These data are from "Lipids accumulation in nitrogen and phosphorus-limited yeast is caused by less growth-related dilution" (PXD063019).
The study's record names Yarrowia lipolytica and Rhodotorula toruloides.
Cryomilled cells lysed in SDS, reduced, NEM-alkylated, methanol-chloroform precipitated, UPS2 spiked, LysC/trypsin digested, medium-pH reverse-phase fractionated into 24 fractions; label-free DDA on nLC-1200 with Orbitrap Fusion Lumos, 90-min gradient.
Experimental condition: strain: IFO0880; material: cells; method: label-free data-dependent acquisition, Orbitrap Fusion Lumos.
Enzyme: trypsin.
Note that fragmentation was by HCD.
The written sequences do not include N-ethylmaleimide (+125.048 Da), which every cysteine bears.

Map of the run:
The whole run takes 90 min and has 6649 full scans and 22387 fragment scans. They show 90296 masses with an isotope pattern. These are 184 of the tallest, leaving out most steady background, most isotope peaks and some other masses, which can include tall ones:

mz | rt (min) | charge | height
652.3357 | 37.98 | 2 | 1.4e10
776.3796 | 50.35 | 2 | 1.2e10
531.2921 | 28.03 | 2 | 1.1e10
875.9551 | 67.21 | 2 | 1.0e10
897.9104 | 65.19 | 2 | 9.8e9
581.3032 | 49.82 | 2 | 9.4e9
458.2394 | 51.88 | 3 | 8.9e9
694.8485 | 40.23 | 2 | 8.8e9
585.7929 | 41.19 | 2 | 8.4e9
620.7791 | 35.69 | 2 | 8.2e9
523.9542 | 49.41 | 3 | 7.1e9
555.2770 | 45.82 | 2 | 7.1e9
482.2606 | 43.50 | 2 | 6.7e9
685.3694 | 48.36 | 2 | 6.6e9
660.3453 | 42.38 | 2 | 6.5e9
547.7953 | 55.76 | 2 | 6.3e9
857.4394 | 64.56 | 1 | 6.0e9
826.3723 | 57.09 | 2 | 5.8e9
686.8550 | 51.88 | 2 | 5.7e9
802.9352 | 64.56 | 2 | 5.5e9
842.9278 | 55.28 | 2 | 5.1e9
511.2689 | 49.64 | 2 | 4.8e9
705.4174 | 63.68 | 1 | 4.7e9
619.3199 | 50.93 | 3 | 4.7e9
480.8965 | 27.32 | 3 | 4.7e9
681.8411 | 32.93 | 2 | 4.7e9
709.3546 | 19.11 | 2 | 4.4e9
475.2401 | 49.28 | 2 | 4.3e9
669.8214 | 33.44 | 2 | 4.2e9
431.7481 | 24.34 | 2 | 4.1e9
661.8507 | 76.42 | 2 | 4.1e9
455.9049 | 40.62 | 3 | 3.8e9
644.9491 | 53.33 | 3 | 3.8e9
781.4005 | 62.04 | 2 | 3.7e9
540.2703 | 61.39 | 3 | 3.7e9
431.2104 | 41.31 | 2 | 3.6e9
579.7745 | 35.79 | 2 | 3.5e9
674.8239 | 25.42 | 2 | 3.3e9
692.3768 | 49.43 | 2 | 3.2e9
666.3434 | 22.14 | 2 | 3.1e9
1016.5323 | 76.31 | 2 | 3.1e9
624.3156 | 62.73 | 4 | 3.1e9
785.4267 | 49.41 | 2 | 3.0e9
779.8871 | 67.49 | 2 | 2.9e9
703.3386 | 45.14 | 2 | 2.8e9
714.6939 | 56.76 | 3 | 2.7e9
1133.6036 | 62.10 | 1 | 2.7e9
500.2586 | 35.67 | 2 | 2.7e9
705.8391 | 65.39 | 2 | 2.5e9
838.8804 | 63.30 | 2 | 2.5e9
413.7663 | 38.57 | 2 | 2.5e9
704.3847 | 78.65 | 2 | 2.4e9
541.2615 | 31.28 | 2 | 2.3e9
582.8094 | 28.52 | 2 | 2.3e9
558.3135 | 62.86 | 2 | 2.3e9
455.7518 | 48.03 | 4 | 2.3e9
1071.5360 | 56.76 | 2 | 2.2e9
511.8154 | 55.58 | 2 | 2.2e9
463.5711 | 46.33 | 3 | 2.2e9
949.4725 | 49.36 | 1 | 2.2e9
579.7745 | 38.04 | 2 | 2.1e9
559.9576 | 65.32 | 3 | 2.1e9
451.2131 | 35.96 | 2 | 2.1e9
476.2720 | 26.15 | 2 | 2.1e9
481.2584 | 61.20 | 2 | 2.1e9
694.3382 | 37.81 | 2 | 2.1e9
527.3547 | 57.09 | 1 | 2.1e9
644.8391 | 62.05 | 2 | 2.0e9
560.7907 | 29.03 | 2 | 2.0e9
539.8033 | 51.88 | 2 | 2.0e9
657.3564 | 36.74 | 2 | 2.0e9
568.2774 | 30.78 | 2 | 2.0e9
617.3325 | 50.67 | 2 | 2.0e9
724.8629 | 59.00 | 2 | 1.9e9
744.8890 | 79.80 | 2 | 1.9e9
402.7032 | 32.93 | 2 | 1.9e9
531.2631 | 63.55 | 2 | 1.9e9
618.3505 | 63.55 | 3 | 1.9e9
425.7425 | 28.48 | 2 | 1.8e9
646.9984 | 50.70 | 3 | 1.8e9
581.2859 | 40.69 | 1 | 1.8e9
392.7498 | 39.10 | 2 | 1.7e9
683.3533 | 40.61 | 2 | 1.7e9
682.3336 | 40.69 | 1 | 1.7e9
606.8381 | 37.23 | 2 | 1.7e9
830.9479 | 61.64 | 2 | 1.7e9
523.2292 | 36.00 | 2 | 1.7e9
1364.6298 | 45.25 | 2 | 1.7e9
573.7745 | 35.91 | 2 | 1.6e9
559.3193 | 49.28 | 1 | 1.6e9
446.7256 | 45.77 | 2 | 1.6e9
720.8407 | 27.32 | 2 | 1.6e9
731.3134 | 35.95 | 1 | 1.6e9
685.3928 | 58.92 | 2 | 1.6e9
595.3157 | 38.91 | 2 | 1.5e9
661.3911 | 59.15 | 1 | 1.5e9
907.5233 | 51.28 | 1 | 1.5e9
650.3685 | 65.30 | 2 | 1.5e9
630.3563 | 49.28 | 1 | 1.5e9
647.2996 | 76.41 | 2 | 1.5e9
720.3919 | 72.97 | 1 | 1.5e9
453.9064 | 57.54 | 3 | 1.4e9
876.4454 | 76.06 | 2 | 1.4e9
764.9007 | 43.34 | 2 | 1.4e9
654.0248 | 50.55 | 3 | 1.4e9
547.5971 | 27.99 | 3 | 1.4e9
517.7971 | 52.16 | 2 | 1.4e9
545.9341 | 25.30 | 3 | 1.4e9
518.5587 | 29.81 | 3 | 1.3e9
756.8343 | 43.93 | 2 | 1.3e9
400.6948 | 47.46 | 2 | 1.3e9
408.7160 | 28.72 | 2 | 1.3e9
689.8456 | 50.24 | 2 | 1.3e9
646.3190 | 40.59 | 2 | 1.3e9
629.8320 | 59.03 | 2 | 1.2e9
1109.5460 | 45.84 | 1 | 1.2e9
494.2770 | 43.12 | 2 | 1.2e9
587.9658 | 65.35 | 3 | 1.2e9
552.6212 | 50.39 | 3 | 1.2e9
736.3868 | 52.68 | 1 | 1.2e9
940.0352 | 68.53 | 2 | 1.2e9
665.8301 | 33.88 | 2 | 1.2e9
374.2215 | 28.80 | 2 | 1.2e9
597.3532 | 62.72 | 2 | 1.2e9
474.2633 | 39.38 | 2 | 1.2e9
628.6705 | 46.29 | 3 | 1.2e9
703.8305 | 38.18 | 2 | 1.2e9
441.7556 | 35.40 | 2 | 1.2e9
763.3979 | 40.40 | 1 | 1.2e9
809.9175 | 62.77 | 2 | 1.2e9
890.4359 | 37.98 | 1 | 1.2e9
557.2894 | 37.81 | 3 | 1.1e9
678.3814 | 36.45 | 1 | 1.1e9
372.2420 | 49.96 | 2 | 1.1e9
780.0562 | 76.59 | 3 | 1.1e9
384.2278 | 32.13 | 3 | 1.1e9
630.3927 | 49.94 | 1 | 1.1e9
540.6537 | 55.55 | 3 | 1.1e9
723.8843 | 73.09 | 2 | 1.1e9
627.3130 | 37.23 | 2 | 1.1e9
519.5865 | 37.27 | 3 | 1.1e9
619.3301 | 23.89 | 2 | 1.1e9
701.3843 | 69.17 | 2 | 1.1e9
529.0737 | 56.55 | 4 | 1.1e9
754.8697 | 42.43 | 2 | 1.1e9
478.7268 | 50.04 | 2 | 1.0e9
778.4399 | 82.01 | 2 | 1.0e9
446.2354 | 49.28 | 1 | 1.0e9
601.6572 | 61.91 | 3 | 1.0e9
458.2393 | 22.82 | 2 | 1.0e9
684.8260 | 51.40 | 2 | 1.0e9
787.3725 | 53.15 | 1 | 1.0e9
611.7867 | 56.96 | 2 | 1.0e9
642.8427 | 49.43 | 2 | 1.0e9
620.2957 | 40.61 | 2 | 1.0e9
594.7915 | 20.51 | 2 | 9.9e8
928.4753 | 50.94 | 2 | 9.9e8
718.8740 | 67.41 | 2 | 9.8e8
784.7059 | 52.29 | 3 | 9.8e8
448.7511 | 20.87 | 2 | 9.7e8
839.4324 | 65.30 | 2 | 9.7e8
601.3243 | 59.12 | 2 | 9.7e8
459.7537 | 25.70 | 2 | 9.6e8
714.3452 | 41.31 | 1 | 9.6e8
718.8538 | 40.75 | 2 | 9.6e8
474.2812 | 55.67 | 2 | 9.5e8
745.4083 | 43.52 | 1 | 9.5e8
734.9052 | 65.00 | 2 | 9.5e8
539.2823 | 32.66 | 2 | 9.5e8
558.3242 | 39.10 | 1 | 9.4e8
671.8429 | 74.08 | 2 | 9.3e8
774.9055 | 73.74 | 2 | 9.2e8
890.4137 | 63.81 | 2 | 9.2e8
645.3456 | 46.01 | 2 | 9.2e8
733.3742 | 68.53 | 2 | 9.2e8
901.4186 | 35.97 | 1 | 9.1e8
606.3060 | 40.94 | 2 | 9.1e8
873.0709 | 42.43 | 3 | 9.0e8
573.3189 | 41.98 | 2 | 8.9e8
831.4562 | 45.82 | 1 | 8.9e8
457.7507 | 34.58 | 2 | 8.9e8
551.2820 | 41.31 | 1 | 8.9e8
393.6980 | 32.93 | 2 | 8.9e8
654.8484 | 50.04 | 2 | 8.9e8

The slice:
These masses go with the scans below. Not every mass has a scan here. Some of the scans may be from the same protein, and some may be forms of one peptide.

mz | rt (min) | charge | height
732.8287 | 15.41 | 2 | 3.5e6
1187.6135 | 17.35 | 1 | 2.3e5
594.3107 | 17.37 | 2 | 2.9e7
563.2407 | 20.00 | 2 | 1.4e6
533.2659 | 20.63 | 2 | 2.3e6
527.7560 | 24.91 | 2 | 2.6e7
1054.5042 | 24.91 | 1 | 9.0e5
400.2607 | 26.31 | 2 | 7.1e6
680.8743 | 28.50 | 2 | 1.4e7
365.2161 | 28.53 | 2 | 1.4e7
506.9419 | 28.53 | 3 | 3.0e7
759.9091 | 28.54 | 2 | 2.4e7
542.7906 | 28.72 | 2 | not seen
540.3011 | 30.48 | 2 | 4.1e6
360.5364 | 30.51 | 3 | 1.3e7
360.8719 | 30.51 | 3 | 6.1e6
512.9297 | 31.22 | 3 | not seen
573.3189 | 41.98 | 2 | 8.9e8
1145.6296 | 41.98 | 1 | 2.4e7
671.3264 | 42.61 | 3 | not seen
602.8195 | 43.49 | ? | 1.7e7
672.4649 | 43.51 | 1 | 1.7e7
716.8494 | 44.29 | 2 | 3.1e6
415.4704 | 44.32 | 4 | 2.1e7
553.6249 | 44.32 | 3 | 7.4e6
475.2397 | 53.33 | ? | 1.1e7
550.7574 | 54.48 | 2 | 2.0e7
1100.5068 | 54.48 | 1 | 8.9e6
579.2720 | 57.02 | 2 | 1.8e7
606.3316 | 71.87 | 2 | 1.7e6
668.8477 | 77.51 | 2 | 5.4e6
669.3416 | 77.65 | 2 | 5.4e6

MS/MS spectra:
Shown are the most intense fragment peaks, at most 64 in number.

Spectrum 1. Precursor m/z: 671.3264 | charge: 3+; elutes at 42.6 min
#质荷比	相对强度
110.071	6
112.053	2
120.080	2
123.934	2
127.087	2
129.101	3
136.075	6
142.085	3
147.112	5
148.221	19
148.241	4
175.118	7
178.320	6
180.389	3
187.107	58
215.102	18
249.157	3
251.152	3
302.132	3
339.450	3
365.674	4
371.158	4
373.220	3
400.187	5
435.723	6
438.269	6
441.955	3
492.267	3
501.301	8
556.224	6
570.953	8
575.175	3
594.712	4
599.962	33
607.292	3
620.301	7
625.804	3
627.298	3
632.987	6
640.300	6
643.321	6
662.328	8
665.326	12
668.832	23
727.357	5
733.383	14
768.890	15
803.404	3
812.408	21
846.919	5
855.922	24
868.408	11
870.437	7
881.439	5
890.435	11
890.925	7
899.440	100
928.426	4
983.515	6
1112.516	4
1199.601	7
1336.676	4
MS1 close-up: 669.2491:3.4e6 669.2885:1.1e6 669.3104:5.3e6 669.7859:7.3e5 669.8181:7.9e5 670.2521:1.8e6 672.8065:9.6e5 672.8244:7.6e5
Peak annotations:
- 175.118: y1 +R
- 620.301: y5
- 733.383: y6 +L
- 870.437: y7 +H
- 435.723: y7^2
- 983.515: y8 +L
- 492.267: y8^2
- 1199.601: y10 +SE
- 1336.676: y11 +H
- 668.832: y11^2
- 768.890: y13^2 +SL
- 812.408: y14^2 +S
- 855.922: y15^2 +S
- 570.953: y15^3
- 899.440: y16^2 +S
- 599.962: y16^3
- 632.987: y17^3 +V
- 215.102: b2 +DV
- 302.132: b3 +S
- 640.300: b12^2
- 803.404: y14-18^2
- 846.919: y15-18^2
- 890.435: y16-18^2
- 890.925: y16-17^2
- 371.158: b4-18
- 187.107: a2
- 665.326: prec-18^3
- 251.152: int. LH
- 110.071: Imm-H
Sequence: DVSSSSLHSELHLNETTR
ID confidence: 99%
From: U three protein 7 (AAT19DRAFT_11365, A0A2S9ZWM8)

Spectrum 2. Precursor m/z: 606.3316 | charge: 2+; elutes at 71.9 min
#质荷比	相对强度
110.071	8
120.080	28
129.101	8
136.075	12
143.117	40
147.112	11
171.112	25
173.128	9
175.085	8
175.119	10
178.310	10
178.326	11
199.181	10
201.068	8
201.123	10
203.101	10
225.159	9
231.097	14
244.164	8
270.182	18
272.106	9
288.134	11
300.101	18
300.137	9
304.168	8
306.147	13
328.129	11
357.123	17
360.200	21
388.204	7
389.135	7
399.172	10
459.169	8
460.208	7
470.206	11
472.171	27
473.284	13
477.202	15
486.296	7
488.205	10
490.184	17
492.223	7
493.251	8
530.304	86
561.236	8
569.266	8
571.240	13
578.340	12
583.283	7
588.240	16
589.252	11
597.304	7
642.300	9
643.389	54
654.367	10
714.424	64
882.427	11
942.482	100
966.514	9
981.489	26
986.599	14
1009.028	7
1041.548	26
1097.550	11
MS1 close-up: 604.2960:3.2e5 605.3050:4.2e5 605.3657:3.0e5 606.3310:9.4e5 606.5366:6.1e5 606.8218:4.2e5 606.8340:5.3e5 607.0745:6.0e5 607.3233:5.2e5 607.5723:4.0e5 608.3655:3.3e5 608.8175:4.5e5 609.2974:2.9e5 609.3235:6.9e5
Peak annotations:
- 175.119: y1 +R
- 360.200: y3 +AN
- 473.284: y4 +L
- 530.304: y5 +G
- 643.389: y6 +L
- 714.424: y7 +A
- 942.482: y8 +C
- 1041.548: y9 +V
- 171.112: b2 +GL
- 270.182: b3 +V
- 143.117: a2
- 272.106: int. CA-28
- 300.101: int. CA
- 399.172: int. VCA
- 470.206: int. CALG
Sequence: GLVCALGLANR
ID confidence: 99%
From: BY PROTMAP: gi|472582279|gb|EMS19971.1| 8-amino-7-oxononanoate synthase [Rhodosporidium toruloides NP11] gi|647400184|emb|CDR45444.1| RHTO0S11e00276g1_1 [Rhodosporidium toruloides] (FGENESH: predicted gene_3.8, A0A0K3CES2)

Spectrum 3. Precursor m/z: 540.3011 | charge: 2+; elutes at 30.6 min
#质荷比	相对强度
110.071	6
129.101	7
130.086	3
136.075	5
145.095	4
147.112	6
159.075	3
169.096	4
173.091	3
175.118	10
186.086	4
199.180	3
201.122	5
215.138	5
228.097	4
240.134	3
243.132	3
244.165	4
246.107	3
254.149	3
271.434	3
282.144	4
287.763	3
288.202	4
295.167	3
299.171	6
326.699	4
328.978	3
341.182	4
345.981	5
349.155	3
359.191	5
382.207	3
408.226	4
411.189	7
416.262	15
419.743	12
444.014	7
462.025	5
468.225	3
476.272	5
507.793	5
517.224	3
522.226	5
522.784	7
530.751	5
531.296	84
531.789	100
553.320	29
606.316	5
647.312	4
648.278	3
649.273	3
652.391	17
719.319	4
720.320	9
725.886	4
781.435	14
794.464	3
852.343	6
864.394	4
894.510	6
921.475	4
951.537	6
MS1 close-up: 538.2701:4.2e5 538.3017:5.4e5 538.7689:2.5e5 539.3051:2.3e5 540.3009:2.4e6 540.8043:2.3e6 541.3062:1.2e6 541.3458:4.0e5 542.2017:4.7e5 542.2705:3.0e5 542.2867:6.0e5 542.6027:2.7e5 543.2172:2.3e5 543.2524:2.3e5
Peak annotations:
- 175.118: y1 +R
- 288.202: y2 +L
- 416.262: y3 +Q
- 553.320: y4 +H
- 652.391: y5 +V
- 326.699: y5^2
- 781.435: y6 +E
- 894.510: y7 +L
- 951.537: y8 +G
- 476.272: y8^2
- 186.086: b2 +QG
- 299.171: b3 +L
- 382.207: y6-18^2
- 282.144: b3-17
- 411.189: b4-17
- 647.312: b6-17
- 531.296: prec-18^2
- 531.789: prec-17^2
- 215.138: int. LE-28
- 243.132: int. LE
- 110.071: Imm-H
Sequence: QGLEVHQLR
ID confidence: 99%
From: U three protein 7 (AAT19DRAFT_11365, A0A2S9ZWM8)

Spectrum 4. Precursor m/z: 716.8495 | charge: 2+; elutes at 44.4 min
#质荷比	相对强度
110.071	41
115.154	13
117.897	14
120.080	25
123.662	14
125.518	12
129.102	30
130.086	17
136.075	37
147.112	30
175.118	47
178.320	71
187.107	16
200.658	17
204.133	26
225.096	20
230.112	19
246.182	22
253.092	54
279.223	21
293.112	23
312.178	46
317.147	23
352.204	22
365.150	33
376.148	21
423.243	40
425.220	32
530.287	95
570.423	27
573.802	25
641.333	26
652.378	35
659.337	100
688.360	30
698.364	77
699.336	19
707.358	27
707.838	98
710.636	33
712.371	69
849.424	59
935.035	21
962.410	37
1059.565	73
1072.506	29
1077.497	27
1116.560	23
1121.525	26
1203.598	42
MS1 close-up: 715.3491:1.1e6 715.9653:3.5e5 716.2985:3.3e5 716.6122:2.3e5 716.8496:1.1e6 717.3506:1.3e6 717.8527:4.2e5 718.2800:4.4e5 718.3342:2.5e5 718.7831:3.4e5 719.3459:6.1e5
Peak annotations:
- 175.118: y1 +R
- 312.178: y2 +H
- 641.333: y5 +SLE
- 712.371: y6 +A
- 849.424: y7 +H
- 425.220: y7^2
- 1059.565: y9 +PL
- 530.287: y9^2
- 573.802: y10^2 +S
- 659.337: y12^2 +GN
- 1121.525: b11
- 707.838: prec-18^2
- 110.071: Imm-H
Sequence: DGNSPLHASLEHR
ID confidence: 99%
From: BY PROTMAP: gi|472582279|gb|EMS19971.1| 8-amino-7-oxononanoate synthase [Rhodosporidium toruloides NP11] gi|647400184|emb|CDR45444.1| RHTO0S11e00276g1_1 [Rhodosporidium toruloides] (FGENESH: predicted gene_3.8, A0A0K3CES2)

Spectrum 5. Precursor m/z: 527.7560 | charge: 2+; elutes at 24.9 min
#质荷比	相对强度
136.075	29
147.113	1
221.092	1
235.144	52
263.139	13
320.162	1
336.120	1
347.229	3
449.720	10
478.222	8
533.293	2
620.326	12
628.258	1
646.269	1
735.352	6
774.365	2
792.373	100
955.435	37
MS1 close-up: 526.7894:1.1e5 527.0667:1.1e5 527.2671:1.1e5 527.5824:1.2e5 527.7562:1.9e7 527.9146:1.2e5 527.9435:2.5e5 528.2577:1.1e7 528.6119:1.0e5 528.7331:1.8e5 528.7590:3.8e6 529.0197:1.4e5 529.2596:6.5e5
Peak annotations:
- 147.113: y1 +K
- 347.229: y3 +SL
- 533.293: y5 +GE
- 620.326: y6 +S
- 735.352: y7 +D
- 792.373: y8 +G
- 955.435: y9 +Y
- 478.222: y9^2
- 263.139: b2 +VY
- 320.162: b3 +G
- 774.365: y8-18
- 235.144: a2
- 221.092: int. YG
- 336.120: int. YGD
- 136.075: Imm-Y
Sequence: VYGDSGESLK
ID confidence: 99%
From: a variant or close relative of Mini-chromosome maintenance complex-binding protein (Rt10032_c16g5595, A0A511KMH3)

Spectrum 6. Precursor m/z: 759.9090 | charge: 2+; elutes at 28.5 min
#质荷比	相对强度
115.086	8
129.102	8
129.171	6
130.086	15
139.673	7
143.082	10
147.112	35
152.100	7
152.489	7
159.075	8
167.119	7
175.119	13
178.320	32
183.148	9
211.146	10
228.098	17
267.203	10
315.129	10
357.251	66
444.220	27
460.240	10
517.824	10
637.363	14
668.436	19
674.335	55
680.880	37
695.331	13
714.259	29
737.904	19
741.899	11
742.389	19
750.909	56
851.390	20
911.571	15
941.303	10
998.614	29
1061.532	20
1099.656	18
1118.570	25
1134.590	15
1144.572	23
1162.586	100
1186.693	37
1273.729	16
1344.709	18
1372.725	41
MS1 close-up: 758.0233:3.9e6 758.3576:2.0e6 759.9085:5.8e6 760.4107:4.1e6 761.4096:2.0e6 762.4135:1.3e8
Peak annotations:
- 147.112: y1 +K
- 357.251: y3 +PL
- 668.436: y6 +PLT
- 911.571: y8 +SR
- 998.614: y9 +S
- 1099.656: y10 +T
- 1186.693: y11 +S
- 1273.729: y12 +S
- 637.363: y12^2
- 680.880: y13^2 +S
- 159.075: b2 +GT
- 851.390: b9
- 1061.532: b11 +PL
- 1162.586: b12 +T
- 1372.725: b14 +PL
- 129.102: y1-18
- 130.086: y1-17
- 228.098: b3-18
- 315.129: b4-18
- 1144.572: b12-18
- 1134.590: a12
- 750.909: prec-18^2
- 211.146: int. PL
Sequence: GTSSSTSSRPLTPLK
ID confidence: 99%
From: SacI homology domain-domain containing protein (FGENESH: predicted gene_7.346, A0A0K3CHX6)

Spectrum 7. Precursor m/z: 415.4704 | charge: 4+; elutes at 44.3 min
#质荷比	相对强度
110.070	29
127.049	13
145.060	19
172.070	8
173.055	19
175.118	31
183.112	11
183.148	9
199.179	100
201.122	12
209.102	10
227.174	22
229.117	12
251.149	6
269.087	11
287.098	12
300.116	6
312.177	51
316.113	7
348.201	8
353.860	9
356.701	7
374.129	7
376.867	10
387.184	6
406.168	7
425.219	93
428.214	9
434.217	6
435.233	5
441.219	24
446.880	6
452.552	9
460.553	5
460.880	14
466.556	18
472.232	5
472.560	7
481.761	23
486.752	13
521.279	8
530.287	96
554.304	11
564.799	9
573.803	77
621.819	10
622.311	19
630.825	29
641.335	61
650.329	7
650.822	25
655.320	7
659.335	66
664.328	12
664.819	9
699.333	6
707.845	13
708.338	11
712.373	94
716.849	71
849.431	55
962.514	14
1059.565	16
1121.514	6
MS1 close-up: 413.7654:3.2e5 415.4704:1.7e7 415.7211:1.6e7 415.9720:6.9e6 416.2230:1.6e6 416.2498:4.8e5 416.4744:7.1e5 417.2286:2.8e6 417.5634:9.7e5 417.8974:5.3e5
Relative to scan 4, this peptide measures about 226.17 Da heavier. Recurring here: scan 4's y5, y6, y7, y7^2, y9, y9^2, y10^2 and y12^2.
Peak annotations:
- 175.118: y1 +R
- 312.177: y2 +H
- 441.219: y3 +E
- 554.304: y4 +L
- 641.335: y5 +S
- 712.373: y6 +A
- 849.431: y7 +H
- 425.219: y7^2
- 962.514: y8 +L
- 481.761: y8^2
- 1059.565: y9 +P
- 530.287: y9^2
- 353.860: y9^3
- 573.803: y10^2 +S
- 630.825: y11^2 +N
- 659.335: y12^2 +G
- 716.849: y13^2 +D
- 227.174: b2 +LL
- 521.279: y9-18^2
- 564.799: y10-18^2
- 621.819: y11-18^2
- 622.311: y11-17^2
- 650.329: y12-18^2
- 650.822: y12-17^2
- 707.845: y13-18^2
- 708.338: y13-17^2
- 199.179: a2
- 145.060: int. DG-28
- 172.070: int. GN
- 173.055: int. DG
- 183.112: int. SL-18
- 201.122: int. SL
- 209.102: int. HA
- 229.117: int. LD
- 251.149: int. LH
- 287.098: int. DGN
- 348.201: int. PLH
- 374.129: int. DGNS
- 435.233: int. SPLH
- 110.070: Imm-H
Sequence: LLDGNSPLHASLEHR
ID confidence: 99%
From: BY PROTMAP: gi|472582279|gb|EMS19971.1| 8-amino-7-oxononanoate synthase [Rhodosporidium toruloides NP11] gi|647400184|emb|CDR45444.1| RHTO0S11e00276g1_1 [Rhodosporidium toruloides] (FGENESH: predicted gene_3.8, A0A0K3CES2)

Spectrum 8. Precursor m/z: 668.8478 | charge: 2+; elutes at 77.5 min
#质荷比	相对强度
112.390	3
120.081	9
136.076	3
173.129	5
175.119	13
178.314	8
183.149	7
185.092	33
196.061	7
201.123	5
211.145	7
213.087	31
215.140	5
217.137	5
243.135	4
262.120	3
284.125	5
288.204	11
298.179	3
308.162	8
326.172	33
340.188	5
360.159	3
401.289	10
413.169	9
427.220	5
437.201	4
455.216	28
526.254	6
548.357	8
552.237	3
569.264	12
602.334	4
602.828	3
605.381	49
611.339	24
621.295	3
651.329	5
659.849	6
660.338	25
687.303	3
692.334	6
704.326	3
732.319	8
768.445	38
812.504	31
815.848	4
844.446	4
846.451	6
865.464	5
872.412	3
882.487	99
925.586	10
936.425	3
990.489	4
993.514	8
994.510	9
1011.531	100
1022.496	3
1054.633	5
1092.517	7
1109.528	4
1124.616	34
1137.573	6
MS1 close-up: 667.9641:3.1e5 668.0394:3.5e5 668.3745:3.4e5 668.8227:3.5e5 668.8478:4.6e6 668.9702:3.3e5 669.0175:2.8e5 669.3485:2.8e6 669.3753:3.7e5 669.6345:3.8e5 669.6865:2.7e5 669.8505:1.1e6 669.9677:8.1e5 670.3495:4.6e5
Peak annotations:
- 175.119: y1 +R
- 288.204: y2 +I
- 401.289: y3 +I
- 548.357: y4 +F
- 605.381: y5 +G
- 768.445: y6 +Y
- 882.487: y7 +N
- 1011.531: y8 +E
- 1124.616: y9 +L
- 611.339: y10^2 +P
- 213.087: b2 +DP
- 326.172: b3 +L
- 455.216: b4 +E
- 569.264: b5 +N
- 732.319: b6 +Y
- 865.464: y7-17
- 993.514: y8-18
- 994.510: y8-17
- 602.334: y10-18^2
- 602.828: y10-17^2
- 308.162: b3-18
- 437.201: b4-18
- 552.237: b5-17
- 185.092: a2
- 298.179: a3
- 427.220: a4
- 704.326: a6
- 659.849: prec-18^2
- 660.338: prec-17^2
- 183.149: int. PL-28
- 211.145: int. PL
- 215.140: int. LE-28
- 243.135: int. LE
- 340.188: int. PLE
- 120.081: Imm-F
- 136.076: Imm-Y
Sequence: DPLENYGFIIR
ID confidence: 99%
From: SacI homology domain-domain containing protein (FGENESH: predicted gene_7.346, A0A0K3CHX6)

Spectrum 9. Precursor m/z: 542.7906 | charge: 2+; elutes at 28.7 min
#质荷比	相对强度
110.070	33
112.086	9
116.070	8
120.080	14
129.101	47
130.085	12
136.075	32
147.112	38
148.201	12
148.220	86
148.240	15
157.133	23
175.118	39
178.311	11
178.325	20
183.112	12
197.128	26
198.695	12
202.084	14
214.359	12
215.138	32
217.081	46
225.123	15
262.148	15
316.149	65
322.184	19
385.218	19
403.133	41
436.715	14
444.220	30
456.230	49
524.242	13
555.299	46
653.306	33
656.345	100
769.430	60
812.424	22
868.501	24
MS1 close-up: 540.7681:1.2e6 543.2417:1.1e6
Peak annotations:
- 175.118: y1 +R
- 262.148: y2 +S
- 456.230: y4 +GH
- 555.299: y5 +V
- 656.345: y6 +T
- 769.430: y7 +L
- 385.218: y7^2
- 868.501: y8 +V
- 217.081: b2 +TD
- 316.149: b3 +V
- 197.128: int. LT-18
- 215.138: int. LT
- 110.070: Imm-H
- 112.086: Imm-R-17
Sequence: TDVLTVGHSR
ID confidence: 99%
From: U three protein 7 (AAT19DRAFT_11365, A0A2S9ZWM8)

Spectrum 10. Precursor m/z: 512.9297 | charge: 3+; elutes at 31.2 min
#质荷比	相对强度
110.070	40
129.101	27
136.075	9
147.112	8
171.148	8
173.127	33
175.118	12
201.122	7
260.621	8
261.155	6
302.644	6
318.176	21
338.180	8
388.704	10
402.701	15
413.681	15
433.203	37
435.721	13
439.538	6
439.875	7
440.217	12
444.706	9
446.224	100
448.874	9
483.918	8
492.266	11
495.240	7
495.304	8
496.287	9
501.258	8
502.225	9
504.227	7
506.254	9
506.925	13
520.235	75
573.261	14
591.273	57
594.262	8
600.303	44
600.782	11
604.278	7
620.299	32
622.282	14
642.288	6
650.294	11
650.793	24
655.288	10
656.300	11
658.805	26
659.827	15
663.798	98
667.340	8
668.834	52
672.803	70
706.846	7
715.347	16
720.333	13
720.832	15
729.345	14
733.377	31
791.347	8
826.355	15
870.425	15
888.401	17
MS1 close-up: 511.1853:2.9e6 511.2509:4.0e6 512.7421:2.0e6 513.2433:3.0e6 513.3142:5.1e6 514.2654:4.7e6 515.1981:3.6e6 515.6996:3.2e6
Compared with scan 1, the neutral mass is about 475.19 Da lighter. Shared peaks include scan 1's y1, y5, y6, y7, y7^2, y8^2 and y11^2. Moved by the same mass, divided by the ion's charge: that scan's b12^2 to 402.701 (b7^2 here).
Peak annotations:
- 175.118: y1 +R
- 506.254: y4 +ETT
- 620.299: y5 +N
- 733.377: y6 +L
- 870.425: y7 +H
- 435.721: y7^2
- 492.266: y8^2 +L
- 600.303: y10^2 +SE
- 668.834: y11^2 +H
- 446.224: y11^3
- 483.918: y12^3 +L
- 201.122: b2 +SL
- 338.180: b3 +H
- 667.340: b6 +SEL
- 402.701: b7^2 +H
- 659.827: y11-18^2
- 173.127: a2
- 506.925: prec-18^3
- 110.070: Imm-H
Sequence: SLHSELHLNETTR
ID confidence: 99%
From: U three protein 7 (AAT19DRAFT_11365, A0A2S9ZWM8)

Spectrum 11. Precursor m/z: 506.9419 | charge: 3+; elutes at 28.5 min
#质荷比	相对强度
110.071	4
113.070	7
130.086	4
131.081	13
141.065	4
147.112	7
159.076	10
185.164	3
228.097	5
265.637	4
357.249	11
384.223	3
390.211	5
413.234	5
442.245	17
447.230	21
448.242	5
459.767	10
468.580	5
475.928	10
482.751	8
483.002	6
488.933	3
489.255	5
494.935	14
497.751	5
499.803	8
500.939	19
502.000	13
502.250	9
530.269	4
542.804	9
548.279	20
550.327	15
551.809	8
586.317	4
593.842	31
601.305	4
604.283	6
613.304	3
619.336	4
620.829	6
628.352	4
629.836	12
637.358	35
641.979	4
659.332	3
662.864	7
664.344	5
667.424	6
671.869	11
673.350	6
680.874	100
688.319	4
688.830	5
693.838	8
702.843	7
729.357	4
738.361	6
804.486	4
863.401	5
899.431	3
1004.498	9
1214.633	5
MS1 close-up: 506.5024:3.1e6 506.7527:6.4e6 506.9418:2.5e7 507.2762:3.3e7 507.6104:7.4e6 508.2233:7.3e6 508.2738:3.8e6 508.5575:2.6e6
The same neutral mass as scan 6, at another charge and at about the same time. The peaks in common include scan 6's b2, y1, y3, y12^2 and y13^2.
Peak annotations:
- 147.112: y1 +K
- 357.249: y3 +PL
- 499.803: y9^2
- 550.327: y10^2 +T
- 593.842: y11^2 +S
- 637.358: y12^2 +S
- 680.874: y13^2 +S
- 159.076: b2 +GT
- 130.086: y1-17
- 628.352: y12-18^2
- 671.869: y13-18^2
- 141.065: b2-18
- 228.097: b3-18
- 131.081: a2
- 500.939: prec-18^3
Sequence: GTSSSTSSRPLTPLK
ID confidence: 99%
From: SacI homology domain-domain containing protein (FGENESH: predicted gene_7.346, A0A0K3CHX6)

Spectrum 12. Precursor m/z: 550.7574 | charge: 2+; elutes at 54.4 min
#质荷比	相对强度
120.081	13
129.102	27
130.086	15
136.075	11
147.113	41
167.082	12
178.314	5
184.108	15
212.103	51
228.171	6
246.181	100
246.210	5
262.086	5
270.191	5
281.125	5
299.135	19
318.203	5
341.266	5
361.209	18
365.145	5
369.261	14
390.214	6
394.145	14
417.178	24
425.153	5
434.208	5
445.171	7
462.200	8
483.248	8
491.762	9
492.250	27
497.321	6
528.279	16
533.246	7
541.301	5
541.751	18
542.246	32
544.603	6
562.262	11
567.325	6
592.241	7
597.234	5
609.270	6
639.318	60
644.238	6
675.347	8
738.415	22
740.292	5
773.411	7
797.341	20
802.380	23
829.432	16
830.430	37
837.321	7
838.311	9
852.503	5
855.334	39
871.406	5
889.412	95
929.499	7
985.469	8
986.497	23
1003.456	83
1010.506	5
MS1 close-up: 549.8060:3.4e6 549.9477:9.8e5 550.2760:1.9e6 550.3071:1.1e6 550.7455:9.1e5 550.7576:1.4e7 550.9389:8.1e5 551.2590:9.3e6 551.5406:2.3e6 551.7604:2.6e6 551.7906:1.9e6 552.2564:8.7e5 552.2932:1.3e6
Peak annotations:
- 147.113: y1 +K
- 246.181: y2 +V
- 361.209: y3 +D
- 492.250: y4 +M
- 639.318: y5 +F
- 802.380: y6 +Y
- 889.412: y7 +S
- 1003.456: y8 +N
- 212.103: b2 +PN
- 299.135: b3 +S
- 462.200: b4 +Y
- 609.270: b5 +F
- 855.334: b7 +MD
- 129.102: y1-18
- 130.086: y1-17
- 228.171: y2-18
- 871.406: y7-18
- 281.125: b3-18
- 445.171: b4-17
- 592.241: b5-17
- 837.321: b7-18
- 838.311: b7-17
- 184.108: a2
- 541.751: prec-18^2
- 542.246: prec-17^2
- 365.145: int. NSY
- 394.145: int. FMD
- 120.081: Imm-F
- 136.075: Imm-Y
Sequence: PNSYFMDVK
ID confidence: 99%
From: 40S ribosomal protein S27 (AAT19DRAFT_14937, A0A2T0A997)

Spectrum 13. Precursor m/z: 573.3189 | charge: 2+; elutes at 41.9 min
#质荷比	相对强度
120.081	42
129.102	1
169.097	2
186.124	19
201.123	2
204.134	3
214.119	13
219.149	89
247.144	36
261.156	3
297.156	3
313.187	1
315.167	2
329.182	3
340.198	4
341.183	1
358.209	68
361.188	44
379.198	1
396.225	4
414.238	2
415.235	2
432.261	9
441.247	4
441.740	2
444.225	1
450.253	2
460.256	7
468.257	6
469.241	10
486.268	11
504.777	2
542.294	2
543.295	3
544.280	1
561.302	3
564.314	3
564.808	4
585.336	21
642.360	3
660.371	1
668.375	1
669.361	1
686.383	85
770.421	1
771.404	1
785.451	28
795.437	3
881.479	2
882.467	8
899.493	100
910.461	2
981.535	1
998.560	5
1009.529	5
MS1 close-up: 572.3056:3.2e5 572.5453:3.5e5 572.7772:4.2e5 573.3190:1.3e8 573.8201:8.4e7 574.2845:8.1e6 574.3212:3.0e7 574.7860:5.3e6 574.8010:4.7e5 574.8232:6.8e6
Peak annotations:
- 204.134: y2 +GK
- 261.156: y3 +G
- 358.209: y4 +P
- 486.268: y5 +Q
- 585.336: y6 +V
- 686.383: y7 +T
- 785.451: y8 +V
- 899.493: y9 +N
- 450.253: y9^2
- 998.560: y10 +V
- 247.144: b2 +FV
- 361.188: b3 +N
- 460.256: b4 +V
- 561.302: b5 +T
- 660.371: b6 +V
- 129.102: y1-18
- 186.124: y2-18
- 340.198: y4-18
- 341.183: y4-17
- 469.241: y5-17
- 668.375: y7-18
- 669.361: y7-17
- 881.479: y9-18
- 882.467: y9-17
- 441.247: y9-18^2
- 441.740: y9-17^2
- 981.535: y10-17
- 543.295: b5-18
- 544.280: b5-17
- 642.360: b6-18
- 770.421: b7-18
- 771.404: b7-17
- 219.149: a2
- 432.261: a4
- 564.314: prec-18^2
- 564.808: prec-17^2
- 201.123: int. VT
- 214.119: int. VN
- 297.156: int. NVT-18
- 313.187: int. VNV
- 315.167: int. NVT
- 329.182: int. TVQ
- 414.238: int. VNVT
- 120.081: Imm-F
Sequence: FVNVTVQPGGK
ID confidence: 99%
From: Mini-chromosome maintenance complex-binding protein (Rt10032_c16g5595, A0A511KMH3)

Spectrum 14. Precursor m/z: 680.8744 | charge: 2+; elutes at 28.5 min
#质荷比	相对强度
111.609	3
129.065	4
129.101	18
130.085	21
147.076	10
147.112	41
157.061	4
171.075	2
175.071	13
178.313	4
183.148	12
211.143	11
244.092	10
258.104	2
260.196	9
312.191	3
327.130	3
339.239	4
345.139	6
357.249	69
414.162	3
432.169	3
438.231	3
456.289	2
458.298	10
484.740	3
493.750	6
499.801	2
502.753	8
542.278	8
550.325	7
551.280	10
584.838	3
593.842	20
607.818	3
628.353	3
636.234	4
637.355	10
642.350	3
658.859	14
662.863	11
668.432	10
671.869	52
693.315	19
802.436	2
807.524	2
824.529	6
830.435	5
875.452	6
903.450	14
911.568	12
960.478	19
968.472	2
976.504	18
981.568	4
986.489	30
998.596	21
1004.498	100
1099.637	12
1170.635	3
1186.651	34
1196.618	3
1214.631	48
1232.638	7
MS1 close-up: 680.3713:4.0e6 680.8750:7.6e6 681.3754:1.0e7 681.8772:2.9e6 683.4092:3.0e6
Against scan 6, the neutral mass is about 158.07 Da lighter. Shared peaks include scan 6's y1, y3, y6, y8, y9, y10 and y12^2. Shifted by that mass: that scan's b9 to 693.315 (b7 here), b11 to 903.450 (b9 here), b12 to 1004.498 (b10 here), b14 to 1214.631 (b12 here).
Peak annotations:
- 147.112: y1 +K
- 260.196: y2 +L
- 357.249: y3 +P
- 458.298: y4 +T
- 668.432: y6 +PL
- 824.529: y7 +R
- 911.568: y8 +S
- 456.289: y8^2
- 998.596: y9 +S
- 499.801: y9^2
- 1099.637: y10 +T
- 550.325: y10^2
- 593.842: y11^2 +S
- 637.355: y12^2 +S
- 175.071: b2 +SS
- 693.315: b7
- 903.450: b9 +PL
- 1004.498: b10 +T
- 502.753: b10^2
- 551.280: b11^2 +P
- 1214.631: b12 +L
- 607.818: b12^2
- 129.101: y1-18
- 130.085: y1-17
- 339.239: y3-18
- 981.568: y9-17
- 584.838: y11-18^2
- 628.353: y12-18^2
- 157.061: b2-18
- 244.092: b3-18
- 345.139: b4-18
- 432.169: b5-18
- 986.489: b10-18
- 493.750: b10-18^2
- 542.278: b11-18^2
- 1196.618: b12-18
- 147.076: a2
- 875.452: a9
- 976.504: a10
- 671.869: prec-18^2
- 183.148: int. PL-28
- 211.143: int. PL
- 312.191: int. PLT
Sequence: SSSTSSRPLTPLK
ID confidence: 99%
From: SacI homology domain-domain containing protein (FGENESH: predicted gene_7.346, A0A0K3CHX6)

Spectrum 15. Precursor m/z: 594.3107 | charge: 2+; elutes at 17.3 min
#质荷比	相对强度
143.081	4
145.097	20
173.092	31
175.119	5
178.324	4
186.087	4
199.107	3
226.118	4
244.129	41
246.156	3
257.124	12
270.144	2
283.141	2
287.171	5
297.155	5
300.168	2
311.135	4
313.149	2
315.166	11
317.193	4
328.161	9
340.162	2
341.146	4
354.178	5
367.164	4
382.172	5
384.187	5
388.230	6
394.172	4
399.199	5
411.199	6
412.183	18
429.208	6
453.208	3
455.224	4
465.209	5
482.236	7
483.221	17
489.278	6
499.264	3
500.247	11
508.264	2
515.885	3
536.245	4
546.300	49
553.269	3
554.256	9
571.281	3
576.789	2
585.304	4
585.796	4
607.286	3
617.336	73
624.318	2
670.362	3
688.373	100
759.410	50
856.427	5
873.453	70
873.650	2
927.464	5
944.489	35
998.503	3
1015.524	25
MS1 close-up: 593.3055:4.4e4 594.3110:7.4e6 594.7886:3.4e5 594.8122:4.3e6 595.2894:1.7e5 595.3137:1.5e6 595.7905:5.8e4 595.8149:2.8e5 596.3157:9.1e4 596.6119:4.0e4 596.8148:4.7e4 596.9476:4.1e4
Peak annotations:
- 175.119: y1 +R
- 246.156: y2 +A
- 317.193: y3 +A
- 388.230: y4 +A
- 489.278: y5 +T
- 546.300: y6 +G
- 617.336: y7 +A
- 688.373: y8 +A
- 759.410: y9 +A
- 873.453: y10 +N
- 944.489: y11 +A
- 1015.524: y12 +A
- 508.264: y12^2
- 173.092: b2 +TA
- 244.129: b3 +A
- 315.166: b4 +A
- 429.208: b5 +N
- 500.247: b6 +A
- 571.281: b7 +A
- 300.168: y3-17
- 670.362: y8-18
- 856.427: y10-17
- 927.464: y11-17
- 998.503: y12-17
- 499.264: y12-18^2
- 226.118: b3-18
- 297.155: b4-18
- 411.199: b5-18
- 412.183: b5-17
- 482.236: b6-18
- 483.221: b6-17
- 553.269: b7-18
- 554.256: b7-17
- 145.097: a2
- 287.171: a4
- 585.304: prec-18^2
- 585.796: prec-17^2
- 143.081: int. AA
- 186.087: int. AN
- 257.124: int. AAN
- 328.161: int. AAAN
Sequence: TAAANAAAGTAAAR
ID confidence: 99%
From: G2/mitotic-specific cyclin CYB1 (AAT19DRAFT_9372, A0A2T0A219)

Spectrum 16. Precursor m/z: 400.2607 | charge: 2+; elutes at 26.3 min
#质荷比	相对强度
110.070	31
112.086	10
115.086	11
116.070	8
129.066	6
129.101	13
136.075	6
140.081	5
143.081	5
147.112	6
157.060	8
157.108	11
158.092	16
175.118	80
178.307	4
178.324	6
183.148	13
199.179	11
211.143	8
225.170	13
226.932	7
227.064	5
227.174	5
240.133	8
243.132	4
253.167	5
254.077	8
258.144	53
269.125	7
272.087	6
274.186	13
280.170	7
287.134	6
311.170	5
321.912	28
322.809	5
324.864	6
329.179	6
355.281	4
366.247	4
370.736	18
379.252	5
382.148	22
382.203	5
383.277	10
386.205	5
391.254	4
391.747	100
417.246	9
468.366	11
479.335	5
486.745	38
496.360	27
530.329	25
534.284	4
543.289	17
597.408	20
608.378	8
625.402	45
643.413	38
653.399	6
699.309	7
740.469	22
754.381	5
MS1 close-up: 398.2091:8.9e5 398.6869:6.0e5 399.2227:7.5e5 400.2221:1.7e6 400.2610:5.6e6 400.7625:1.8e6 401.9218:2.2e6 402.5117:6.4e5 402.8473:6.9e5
Peak annotations: no ion series assigned
Sequence: none found

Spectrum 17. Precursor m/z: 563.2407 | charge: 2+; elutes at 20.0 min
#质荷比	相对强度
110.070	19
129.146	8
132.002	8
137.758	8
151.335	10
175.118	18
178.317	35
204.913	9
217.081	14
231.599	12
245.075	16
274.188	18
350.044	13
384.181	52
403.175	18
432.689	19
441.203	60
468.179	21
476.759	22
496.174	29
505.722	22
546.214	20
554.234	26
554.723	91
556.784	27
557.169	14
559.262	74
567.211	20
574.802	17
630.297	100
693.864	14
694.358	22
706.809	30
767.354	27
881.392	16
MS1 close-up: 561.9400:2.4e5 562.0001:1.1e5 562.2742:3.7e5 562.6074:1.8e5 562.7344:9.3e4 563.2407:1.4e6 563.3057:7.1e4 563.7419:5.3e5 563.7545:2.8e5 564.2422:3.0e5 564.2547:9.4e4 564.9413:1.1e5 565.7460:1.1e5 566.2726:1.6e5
Peak annotations: no ion series assigned
Sequence: unknown

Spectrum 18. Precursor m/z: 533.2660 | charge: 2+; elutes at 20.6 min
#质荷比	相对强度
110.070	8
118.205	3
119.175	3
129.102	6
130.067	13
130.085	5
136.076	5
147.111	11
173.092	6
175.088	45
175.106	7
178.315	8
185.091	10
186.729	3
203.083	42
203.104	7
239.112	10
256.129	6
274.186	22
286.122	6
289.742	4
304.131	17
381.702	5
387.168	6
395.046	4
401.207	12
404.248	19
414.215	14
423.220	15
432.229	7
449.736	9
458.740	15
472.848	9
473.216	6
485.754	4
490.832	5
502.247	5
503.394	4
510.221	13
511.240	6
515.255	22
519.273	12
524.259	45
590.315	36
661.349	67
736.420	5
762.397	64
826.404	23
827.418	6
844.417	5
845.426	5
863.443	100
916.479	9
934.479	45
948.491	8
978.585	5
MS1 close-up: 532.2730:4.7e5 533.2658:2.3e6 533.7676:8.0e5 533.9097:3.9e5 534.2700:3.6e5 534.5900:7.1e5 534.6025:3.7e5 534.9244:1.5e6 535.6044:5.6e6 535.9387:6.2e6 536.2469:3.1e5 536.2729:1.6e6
Peak annotations:
- 147.111: y1 +K
- 404.248: y4 +GTV
- 519.273: y5 +D
- 590.315: y6 +A
- 661.349: y7 +A
- 762.397: y8 +T
- 381.702: y8^2
- 863.443: y9 +T
- 432.229: y9^2
- 934.479: y10 +A
- 203.083: b2 +MA
- 304.131: b3 +T
- 129.102: y1-18
- 130.085: y1-17
- 502.247: y5-17
- 845.426: y9-18
- 423.220: y9-18^2
- 916.479: y10-18
- 458.740: y10-18^2
- 286.122: b3-18
- 387.168: b4-18
- 175.088: a2
- 524.259: prec-18^2
- 173.092: int. AT
- 175.106: int. TT-28
- 185.091: int. TT-18
- 203.104: int. TT
Sequence: MATTAADGTVK
ID confidence: 99%
From: U three protein 7 (AAT19DRAFT_11365, A0A2S9ZWM8)

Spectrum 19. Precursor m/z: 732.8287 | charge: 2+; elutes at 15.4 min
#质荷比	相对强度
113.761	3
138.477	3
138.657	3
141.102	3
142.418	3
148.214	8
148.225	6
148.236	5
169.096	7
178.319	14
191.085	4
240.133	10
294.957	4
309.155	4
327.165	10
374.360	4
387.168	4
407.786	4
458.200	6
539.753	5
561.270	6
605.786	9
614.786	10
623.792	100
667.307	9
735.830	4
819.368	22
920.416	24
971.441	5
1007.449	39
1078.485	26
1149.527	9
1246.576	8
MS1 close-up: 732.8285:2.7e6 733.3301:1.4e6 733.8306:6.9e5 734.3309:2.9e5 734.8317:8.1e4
Peak annotations:
- 561.270: y6
- 819.368: y9 +SGN
- 920.416: y10 +T
- 1007.449: y11 +S
- 1078.485: y12 +A
- 1149.527: y13 +A
- 1246.576: y14 +P
- 623.792: y14^2
- 667.307: y15^2 +S
- 387.168: b4
- 614.786: y14-18^2
- 191.085: a2
- 141.102: int. PA-28
- 169.096: int. PA
- 240.133: int. PAA
- 327.165: int. SPAA
Sequence: MSPAASTSGNGANGSR
ID confidence: 99%
From: non-specific serine/threonine protein kinase (FGENESH: predicted gene_3.7, A0A0K3CAX0)

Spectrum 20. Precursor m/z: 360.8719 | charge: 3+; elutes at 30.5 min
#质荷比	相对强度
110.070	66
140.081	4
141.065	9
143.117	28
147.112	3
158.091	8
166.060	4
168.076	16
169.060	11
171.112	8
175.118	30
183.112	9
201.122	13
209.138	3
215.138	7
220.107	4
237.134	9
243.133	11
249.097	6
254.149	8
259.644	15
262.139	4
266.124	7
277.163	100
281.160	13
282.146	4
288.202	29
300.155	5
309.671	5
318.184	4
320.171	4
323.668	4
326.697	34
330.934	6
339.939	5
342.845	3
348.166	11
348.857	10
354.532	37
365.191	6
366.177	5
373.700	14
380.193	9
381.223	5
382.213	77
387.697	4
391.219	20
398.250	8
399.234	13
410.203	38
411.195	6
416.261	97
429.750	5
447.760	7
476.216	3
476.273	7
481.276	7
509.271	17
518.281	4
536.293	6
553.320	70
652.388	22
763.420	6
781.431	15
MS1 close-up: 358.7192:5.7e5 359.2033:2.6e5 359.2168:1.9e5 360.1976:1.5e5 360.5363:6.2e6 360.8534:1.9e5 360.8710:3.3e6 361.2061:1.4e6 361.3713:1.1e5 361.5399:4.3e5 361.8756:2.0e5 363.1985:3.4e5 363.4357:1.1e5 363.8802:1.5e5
Peak annotations:
- 175.118: y1 +R
- 288.202: y2 +L
- 416.261: y3 +Q
- 553.320: y4 +H
- 277.163: y4^2
- 652.388: y5 +V
- 326.697: y5^2
- 781.431: y6 +E
- 391.219: y6^2
- 447.760: y7^2 +L
- 476.273: y8^2 +G
- 398.250: y3-18
- 399.234: y3-17
- 536.293: y4-17
- 318.184: y5-17^2
- 763.420: y6-18
- 382.213: y6-18^2
- 168.076: b2-18
- 169.060: b2-17
- 281.160: b3-18
- 282.146: b3-17
- 410.203: b4-18
- 509.271: b5-18
- 323.668: b6-18^2
- 387.697: b7-18^2
- 158.091: a2
- 354.532: prec-18^3
- 143.117: int. GL-28
- 171.112: int. GL
- 209.138: int. VH-28
- 215.138: int. LE-28
- 237.134: int. VH
- 243.133: int. LE
- 266.124: int. HQ
- 300.155: int. GLE
- 348.166: int. EVH-18
- 365.191: int. VHQ
- 366.177: int. EVH
- 110.070: Imm-H
Sequence: QGLEVHQLR selected as M+1
ID confidence: 99%
From: U three protein 7 (AAT19DRAFT_11365, A0A2S9ZWM8)

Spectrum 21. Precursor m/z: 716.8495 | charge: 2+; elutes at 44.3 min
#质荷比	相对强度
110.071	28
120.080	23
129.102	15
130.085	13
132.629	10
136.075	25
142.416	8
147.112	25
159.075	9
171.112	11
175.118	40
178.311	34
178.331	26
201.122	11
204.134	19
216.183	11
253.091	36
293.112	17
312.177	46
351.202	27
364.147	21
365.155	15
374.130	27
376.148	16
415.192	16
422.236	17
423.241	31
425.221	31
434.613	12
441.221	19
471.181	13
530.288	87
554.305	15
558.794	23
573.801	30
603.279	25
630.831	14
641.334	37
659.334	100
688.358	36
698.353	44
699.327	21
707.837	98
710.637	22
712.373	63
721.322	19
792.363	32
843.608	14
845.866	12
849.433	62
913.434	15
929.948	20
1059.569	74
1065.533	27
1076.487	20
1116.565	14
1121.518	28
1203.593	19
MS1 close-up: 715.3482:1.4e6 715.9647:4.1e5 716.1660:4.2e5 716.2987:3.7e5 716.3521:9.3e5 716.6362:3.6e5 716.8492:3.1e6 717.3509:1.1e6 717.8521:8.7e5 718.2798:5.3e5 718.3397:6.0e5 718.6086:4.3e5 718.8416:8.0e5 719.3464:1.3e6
The same precursor as scan 4 and at about the same time. Recurring here: that scan's y5, y6, y7, y7^2, y9, y9^2, y10^2 and y12^2.
Peak annotations:
- 175.118: y1 +R
- 312.177: y2 +H
- 441.221: y3 +E
- 554.305: y4 +L
- 641.334: y5 +S
- 712.373: y6 +A
- 849.433: y7 +H
- 425.221: y7^2
- 1059.569: y9 +PL
- 530.288: y9^2
- 573.801: y10^2 +S
- 630.831: y11^2 +N
- 659.334: y12^2 +G
- 374.130: b4
- 471.181: b5 +P
- 721.322: b7 +LH
- 792.363: b8 +A
- 1121.518: b11 +SLE
- 707.837: prec-18^2
- 159.075: int. AS
- 201.122: int. SL
- 110.071: Imm-H
Sequence: DGNSPLHASLEHR
ID confidence: 99%
From: BY PROTMAP: gi|472582279|gb|EMS19971.1| 8-amino-7-oxononanoate synthase [Rhodosporidium toruloides NP11] gi|647400184|emb|CDR45444.1| RHTO0S11e00276g1_1 [Rhodosporidium toruloides] (FGENESH: predicted gene_3.8, A0A0K3CES2)

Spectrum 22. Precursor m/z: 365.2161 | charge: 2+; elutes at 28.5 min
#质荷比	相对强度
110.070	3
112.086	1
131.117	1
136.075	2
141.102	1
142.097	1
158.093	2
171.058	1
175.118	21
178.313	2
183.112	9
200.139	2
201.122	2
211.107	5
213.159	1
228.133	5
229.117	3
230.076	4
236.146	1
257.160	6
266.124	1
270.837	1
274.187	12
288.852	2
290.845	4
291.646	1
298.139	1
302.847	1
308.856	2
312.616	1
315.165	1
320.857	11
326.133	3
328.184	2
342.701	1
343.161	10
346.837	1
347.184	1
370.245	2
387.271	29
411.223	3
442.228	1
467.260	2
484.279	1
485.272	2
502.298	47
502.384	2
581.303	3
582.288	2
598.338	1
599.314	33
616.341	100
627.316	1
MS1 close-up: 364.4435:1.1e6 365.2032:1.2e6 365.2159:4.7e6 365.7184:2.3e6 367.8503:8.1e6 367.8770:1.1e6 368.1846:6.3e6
Peak annotations:
- 175.118: y1 +R
- 274.187: y2 +V
- 387.271: y3 +I
- 502.298: y4 +D
- 228.133: b3 +AVG
- 343.161: b4 +D
- 158.093: y1-17
- 257.160: y2-17
- 370.245: y3-17
- 485.272: y4-17
- 200.139: a3
- 315.165: a4
- 328.184: int. DIV
- 112.086: Imm-R-17
Sequence: AVGDIVR
ID confidence: 35%
Other contenders: AVGDLVR [5%]
From: Phospholipid-transporting ATPase (B0I71DRAFT_114645, A0A371CBQ1, Yarrowia lipolytica), if the peptide is right

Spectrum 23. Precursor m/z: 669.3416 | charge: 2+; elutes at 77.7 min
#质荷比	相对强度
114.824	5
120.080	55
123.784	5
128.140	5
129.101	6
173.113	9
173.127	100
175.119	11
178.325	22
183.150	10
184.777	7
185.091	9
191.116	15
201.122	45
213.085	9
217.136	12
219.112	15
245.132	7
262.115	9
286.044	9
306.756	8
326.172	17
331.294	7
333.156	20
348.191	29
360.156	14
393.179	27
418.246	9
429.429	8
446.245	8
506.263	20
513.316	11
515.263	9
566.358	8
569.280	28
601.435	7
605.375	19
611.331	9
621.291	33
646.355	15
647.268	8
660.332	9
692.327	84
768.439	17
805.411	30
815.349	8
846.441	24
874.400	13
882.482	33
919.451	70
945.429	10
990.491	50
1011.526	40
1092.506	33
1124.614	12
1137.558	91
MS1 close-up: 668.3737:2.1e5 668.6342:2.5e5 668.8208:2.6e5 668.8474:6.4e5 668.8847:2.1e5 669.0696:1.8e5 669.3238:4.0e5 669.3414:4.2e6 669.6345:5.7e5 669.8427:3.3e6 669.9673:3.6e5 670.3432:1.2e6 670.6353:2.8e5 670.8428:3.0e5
Peak annotations:
- 175.119: y1 +R
- 605.375: y5
- 768.439: y6 +Y
- 882.482: y7 +N
- 1011.526: y8 +E
- 506.263: y8^2
- 1124.614: y9 +L
- 611.331: y10^2 +P
- 213.085: b2 +DP
- 326.172: b3 +L
- 185.091: a2
- 660.332: prec-17^2
- 120.080: Imm-F
Sequence: DPLENYGFIIR selected as M+1
ID confidence: 90%
From: SacI homology domain-domain containing protein (FGENESH: predicted gene_7.346, A0A0K3CHX6)

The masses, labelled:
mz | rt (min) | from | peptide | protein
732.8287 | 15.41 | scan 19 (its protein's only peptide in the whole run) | MSPAASTSGNGANGSR | non-specific serine/threonine protein kinase (A0A0K3CAX0) (rests on one peptide)
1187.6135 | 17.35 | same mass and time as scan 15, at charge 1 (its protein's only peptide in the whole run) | TAAANAAAGTAAAR | G2/mitotic-specific cyclin CYB1 (A0A2T0A219) (rests on one peptide)
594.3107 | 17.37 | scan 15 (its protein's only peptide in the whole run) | TAAANAAAGTAAAR | G2/mitotic-specific cyclin CYB1 (A0A2T0A219) (rests on one peptide)
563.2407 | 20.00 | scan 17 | unassigned | -
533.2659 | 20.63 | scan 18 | MATTAADGTVK | U three protein 7 (A0A2S9ZWM8)
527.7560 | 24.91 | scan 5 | VYGDSGESLK | a variant or close relative of Mini-chromosome maintenance complex-binding protein (A0A511KMH3)
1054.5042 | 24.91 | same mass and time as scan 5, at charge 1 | VYGDSGESLK | a variant or close relative of Mini-chromosome maintenance complex-binding protein (A0A511KMH3)
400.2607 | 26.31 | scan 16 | unassigned | -
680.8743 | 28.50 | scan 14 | SSSTSSRPLTPLK | SacI homology domain-domain containing protein (A0A0K3CHX6)
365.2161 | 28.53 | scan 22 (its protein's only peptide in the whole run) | AVGDIVR (only a guess) | Phospholipid-transporting ATPase (A0A371CBQ1), if the peptide is right (rests on one peptide)
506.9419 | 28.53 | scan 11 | GTSSSTSSRPLTPLK | SacI homology domain-domain containing protein (A0A0K3CHX6)
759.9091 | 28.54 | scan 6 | GTSSSTSSRPLTPLK | SacI homology domain-domain containing protein (A0A0K3CHX6)
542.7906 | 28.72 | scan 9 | TDVLTVGHSR | U three protein 7 (A0A2S9ZWM8)
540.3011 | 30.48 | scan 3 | QGLEVHQLR | U three protein 7 (A0A2S9ZWM8)
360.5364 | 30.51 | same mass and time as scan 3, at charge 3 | QGLEVHQLR | U three protein 7 (A0A2S9ZWM8)
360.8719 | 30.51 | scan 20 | QGLEVHQLR selected as M+1 | U three protein 7 (A0A2S9ZWM8)
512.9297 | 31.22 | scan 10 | SLHSELHLNETTR | U three protein 7 (A0A2S9ZWM8)
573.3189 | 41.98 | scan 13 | FVNVTVQPGGK | Mini-chromosome maintenance complex-binding protein (A0A511KMH3)
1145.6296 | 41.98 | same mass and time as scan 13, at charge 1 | FVNVTVQPGGK | Mini-chromosome maintenance complex-binding protein (A0A511KMH3)
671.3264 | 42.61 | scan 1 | DVSSSSLHSELHLNETTR | U three protein 7 (A0A2S9ZWM8)
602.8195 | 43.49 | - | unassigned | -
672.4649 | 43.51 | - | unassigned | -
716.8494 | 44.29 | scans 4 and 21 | DGNSPLHASLEHR | BY PROTMAP: gi|472582279|gb|EMS19971.1| 8-amino-7-oxononanoate synthase [Rhodosporidium toruloides NP11] gi|647400184|emb|CDR45444.1| RHTO0S11e00276g1_1 [Rhodosporidium toruloides] (A0A0K3CES2)
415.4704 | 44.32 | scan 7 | LLDGNSPLHASLEHR | BY PROTMAP: gi|472582279|gb|EMS19971.1| 8-amino-7-oxononanoate synthase [Rhodosporidium toruloides NP11] gi|647400184|emb|CDR45444.1| RHTO0S11e00276g1_1 [Rhodosporidium toruloides] (A0A0K3CES2)
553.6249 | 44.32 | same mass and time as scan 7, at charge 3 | LLDGNSPLHASLEHR | BY PROTMAP: gi|472582279|gb|EMS19971.1| 8-amino-7-oxononanoate synthase [Rhodosporidium toruloides NP11] gi|647400184|emb|CDR45444.1| RHTO0S11e00276g1_1 [Rhodosporidium toruloides] (A0A0K3CES2)
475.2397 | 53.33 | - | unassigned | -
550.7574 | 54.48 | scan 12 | PNSYFMDVK | 40S ribosomal protein S27 (A0A2T0A997)
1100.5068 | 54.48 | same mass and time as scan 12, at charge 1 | PNSYFMDVK | 40S ribosomal protein S27 (A0A2T0A997)
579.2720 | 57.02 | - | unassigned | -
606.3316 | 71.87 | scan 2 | GLVCALGLANR | BY PROTMAP: gi|472582279|gb|EMS19971.1| 8-amino-7-oxononanoate synthase [Rhodosporidium toruloides NP11] gi|647400184|emb|CDR45444.1| RHTO0S11e00276g1_1 [Rhodosporidium toruloides] (A0A0K3CES2)
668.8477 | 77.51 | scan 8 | DPLENYGFIIR | SacI homology domain-domain containing protein (A0A0K3CHX6)
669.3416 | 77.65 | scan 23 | DPLENYGFIIR selected as M+1 | SacI homology domain-domain containing protein (A0A0K3CHX6)

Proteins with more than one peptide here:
- Scans 1, 3, 9, 10, 18 and 20: 5 peptides of U three protein 7 (AAT19DRAFT_11365, A0A2S9ZWM8). These scans cover residues 170-187, 212-220, 323-333 and 410-419 of its 616 residues.
- Scans 2, 4, 7 and 21: 3 peptides of BY PROTMAP: gi|472582279|gb|EMS19971.1| 8-amino-7-oxononanoate synthase [Rhodosporidium toruloides NP11] gi|647400184|emb|CDR45444.1| RHTO0S11e00276g1_1 [Rhodosporidium toruloides] (FGENESH: predicted gene_3.8, A0A0K3CES2). These scans cover residues 74-88 and 230-240 of its 444 residues.
- Scans 5 and 13: 2 peptides of Mini-chromosome maintenance complex-binding protein (Rt10032_c16g5595, A0A511KMH3) or of its close relatives.
- Scans 6, 8, 11, 14 and 23: 3 peptides of SacI homology domain-domain containing protein (FGENESH: predicted gene_7.346, A0A0K3CHX6). These scans cover residues 821-831 and 858-872 of its 993 residues.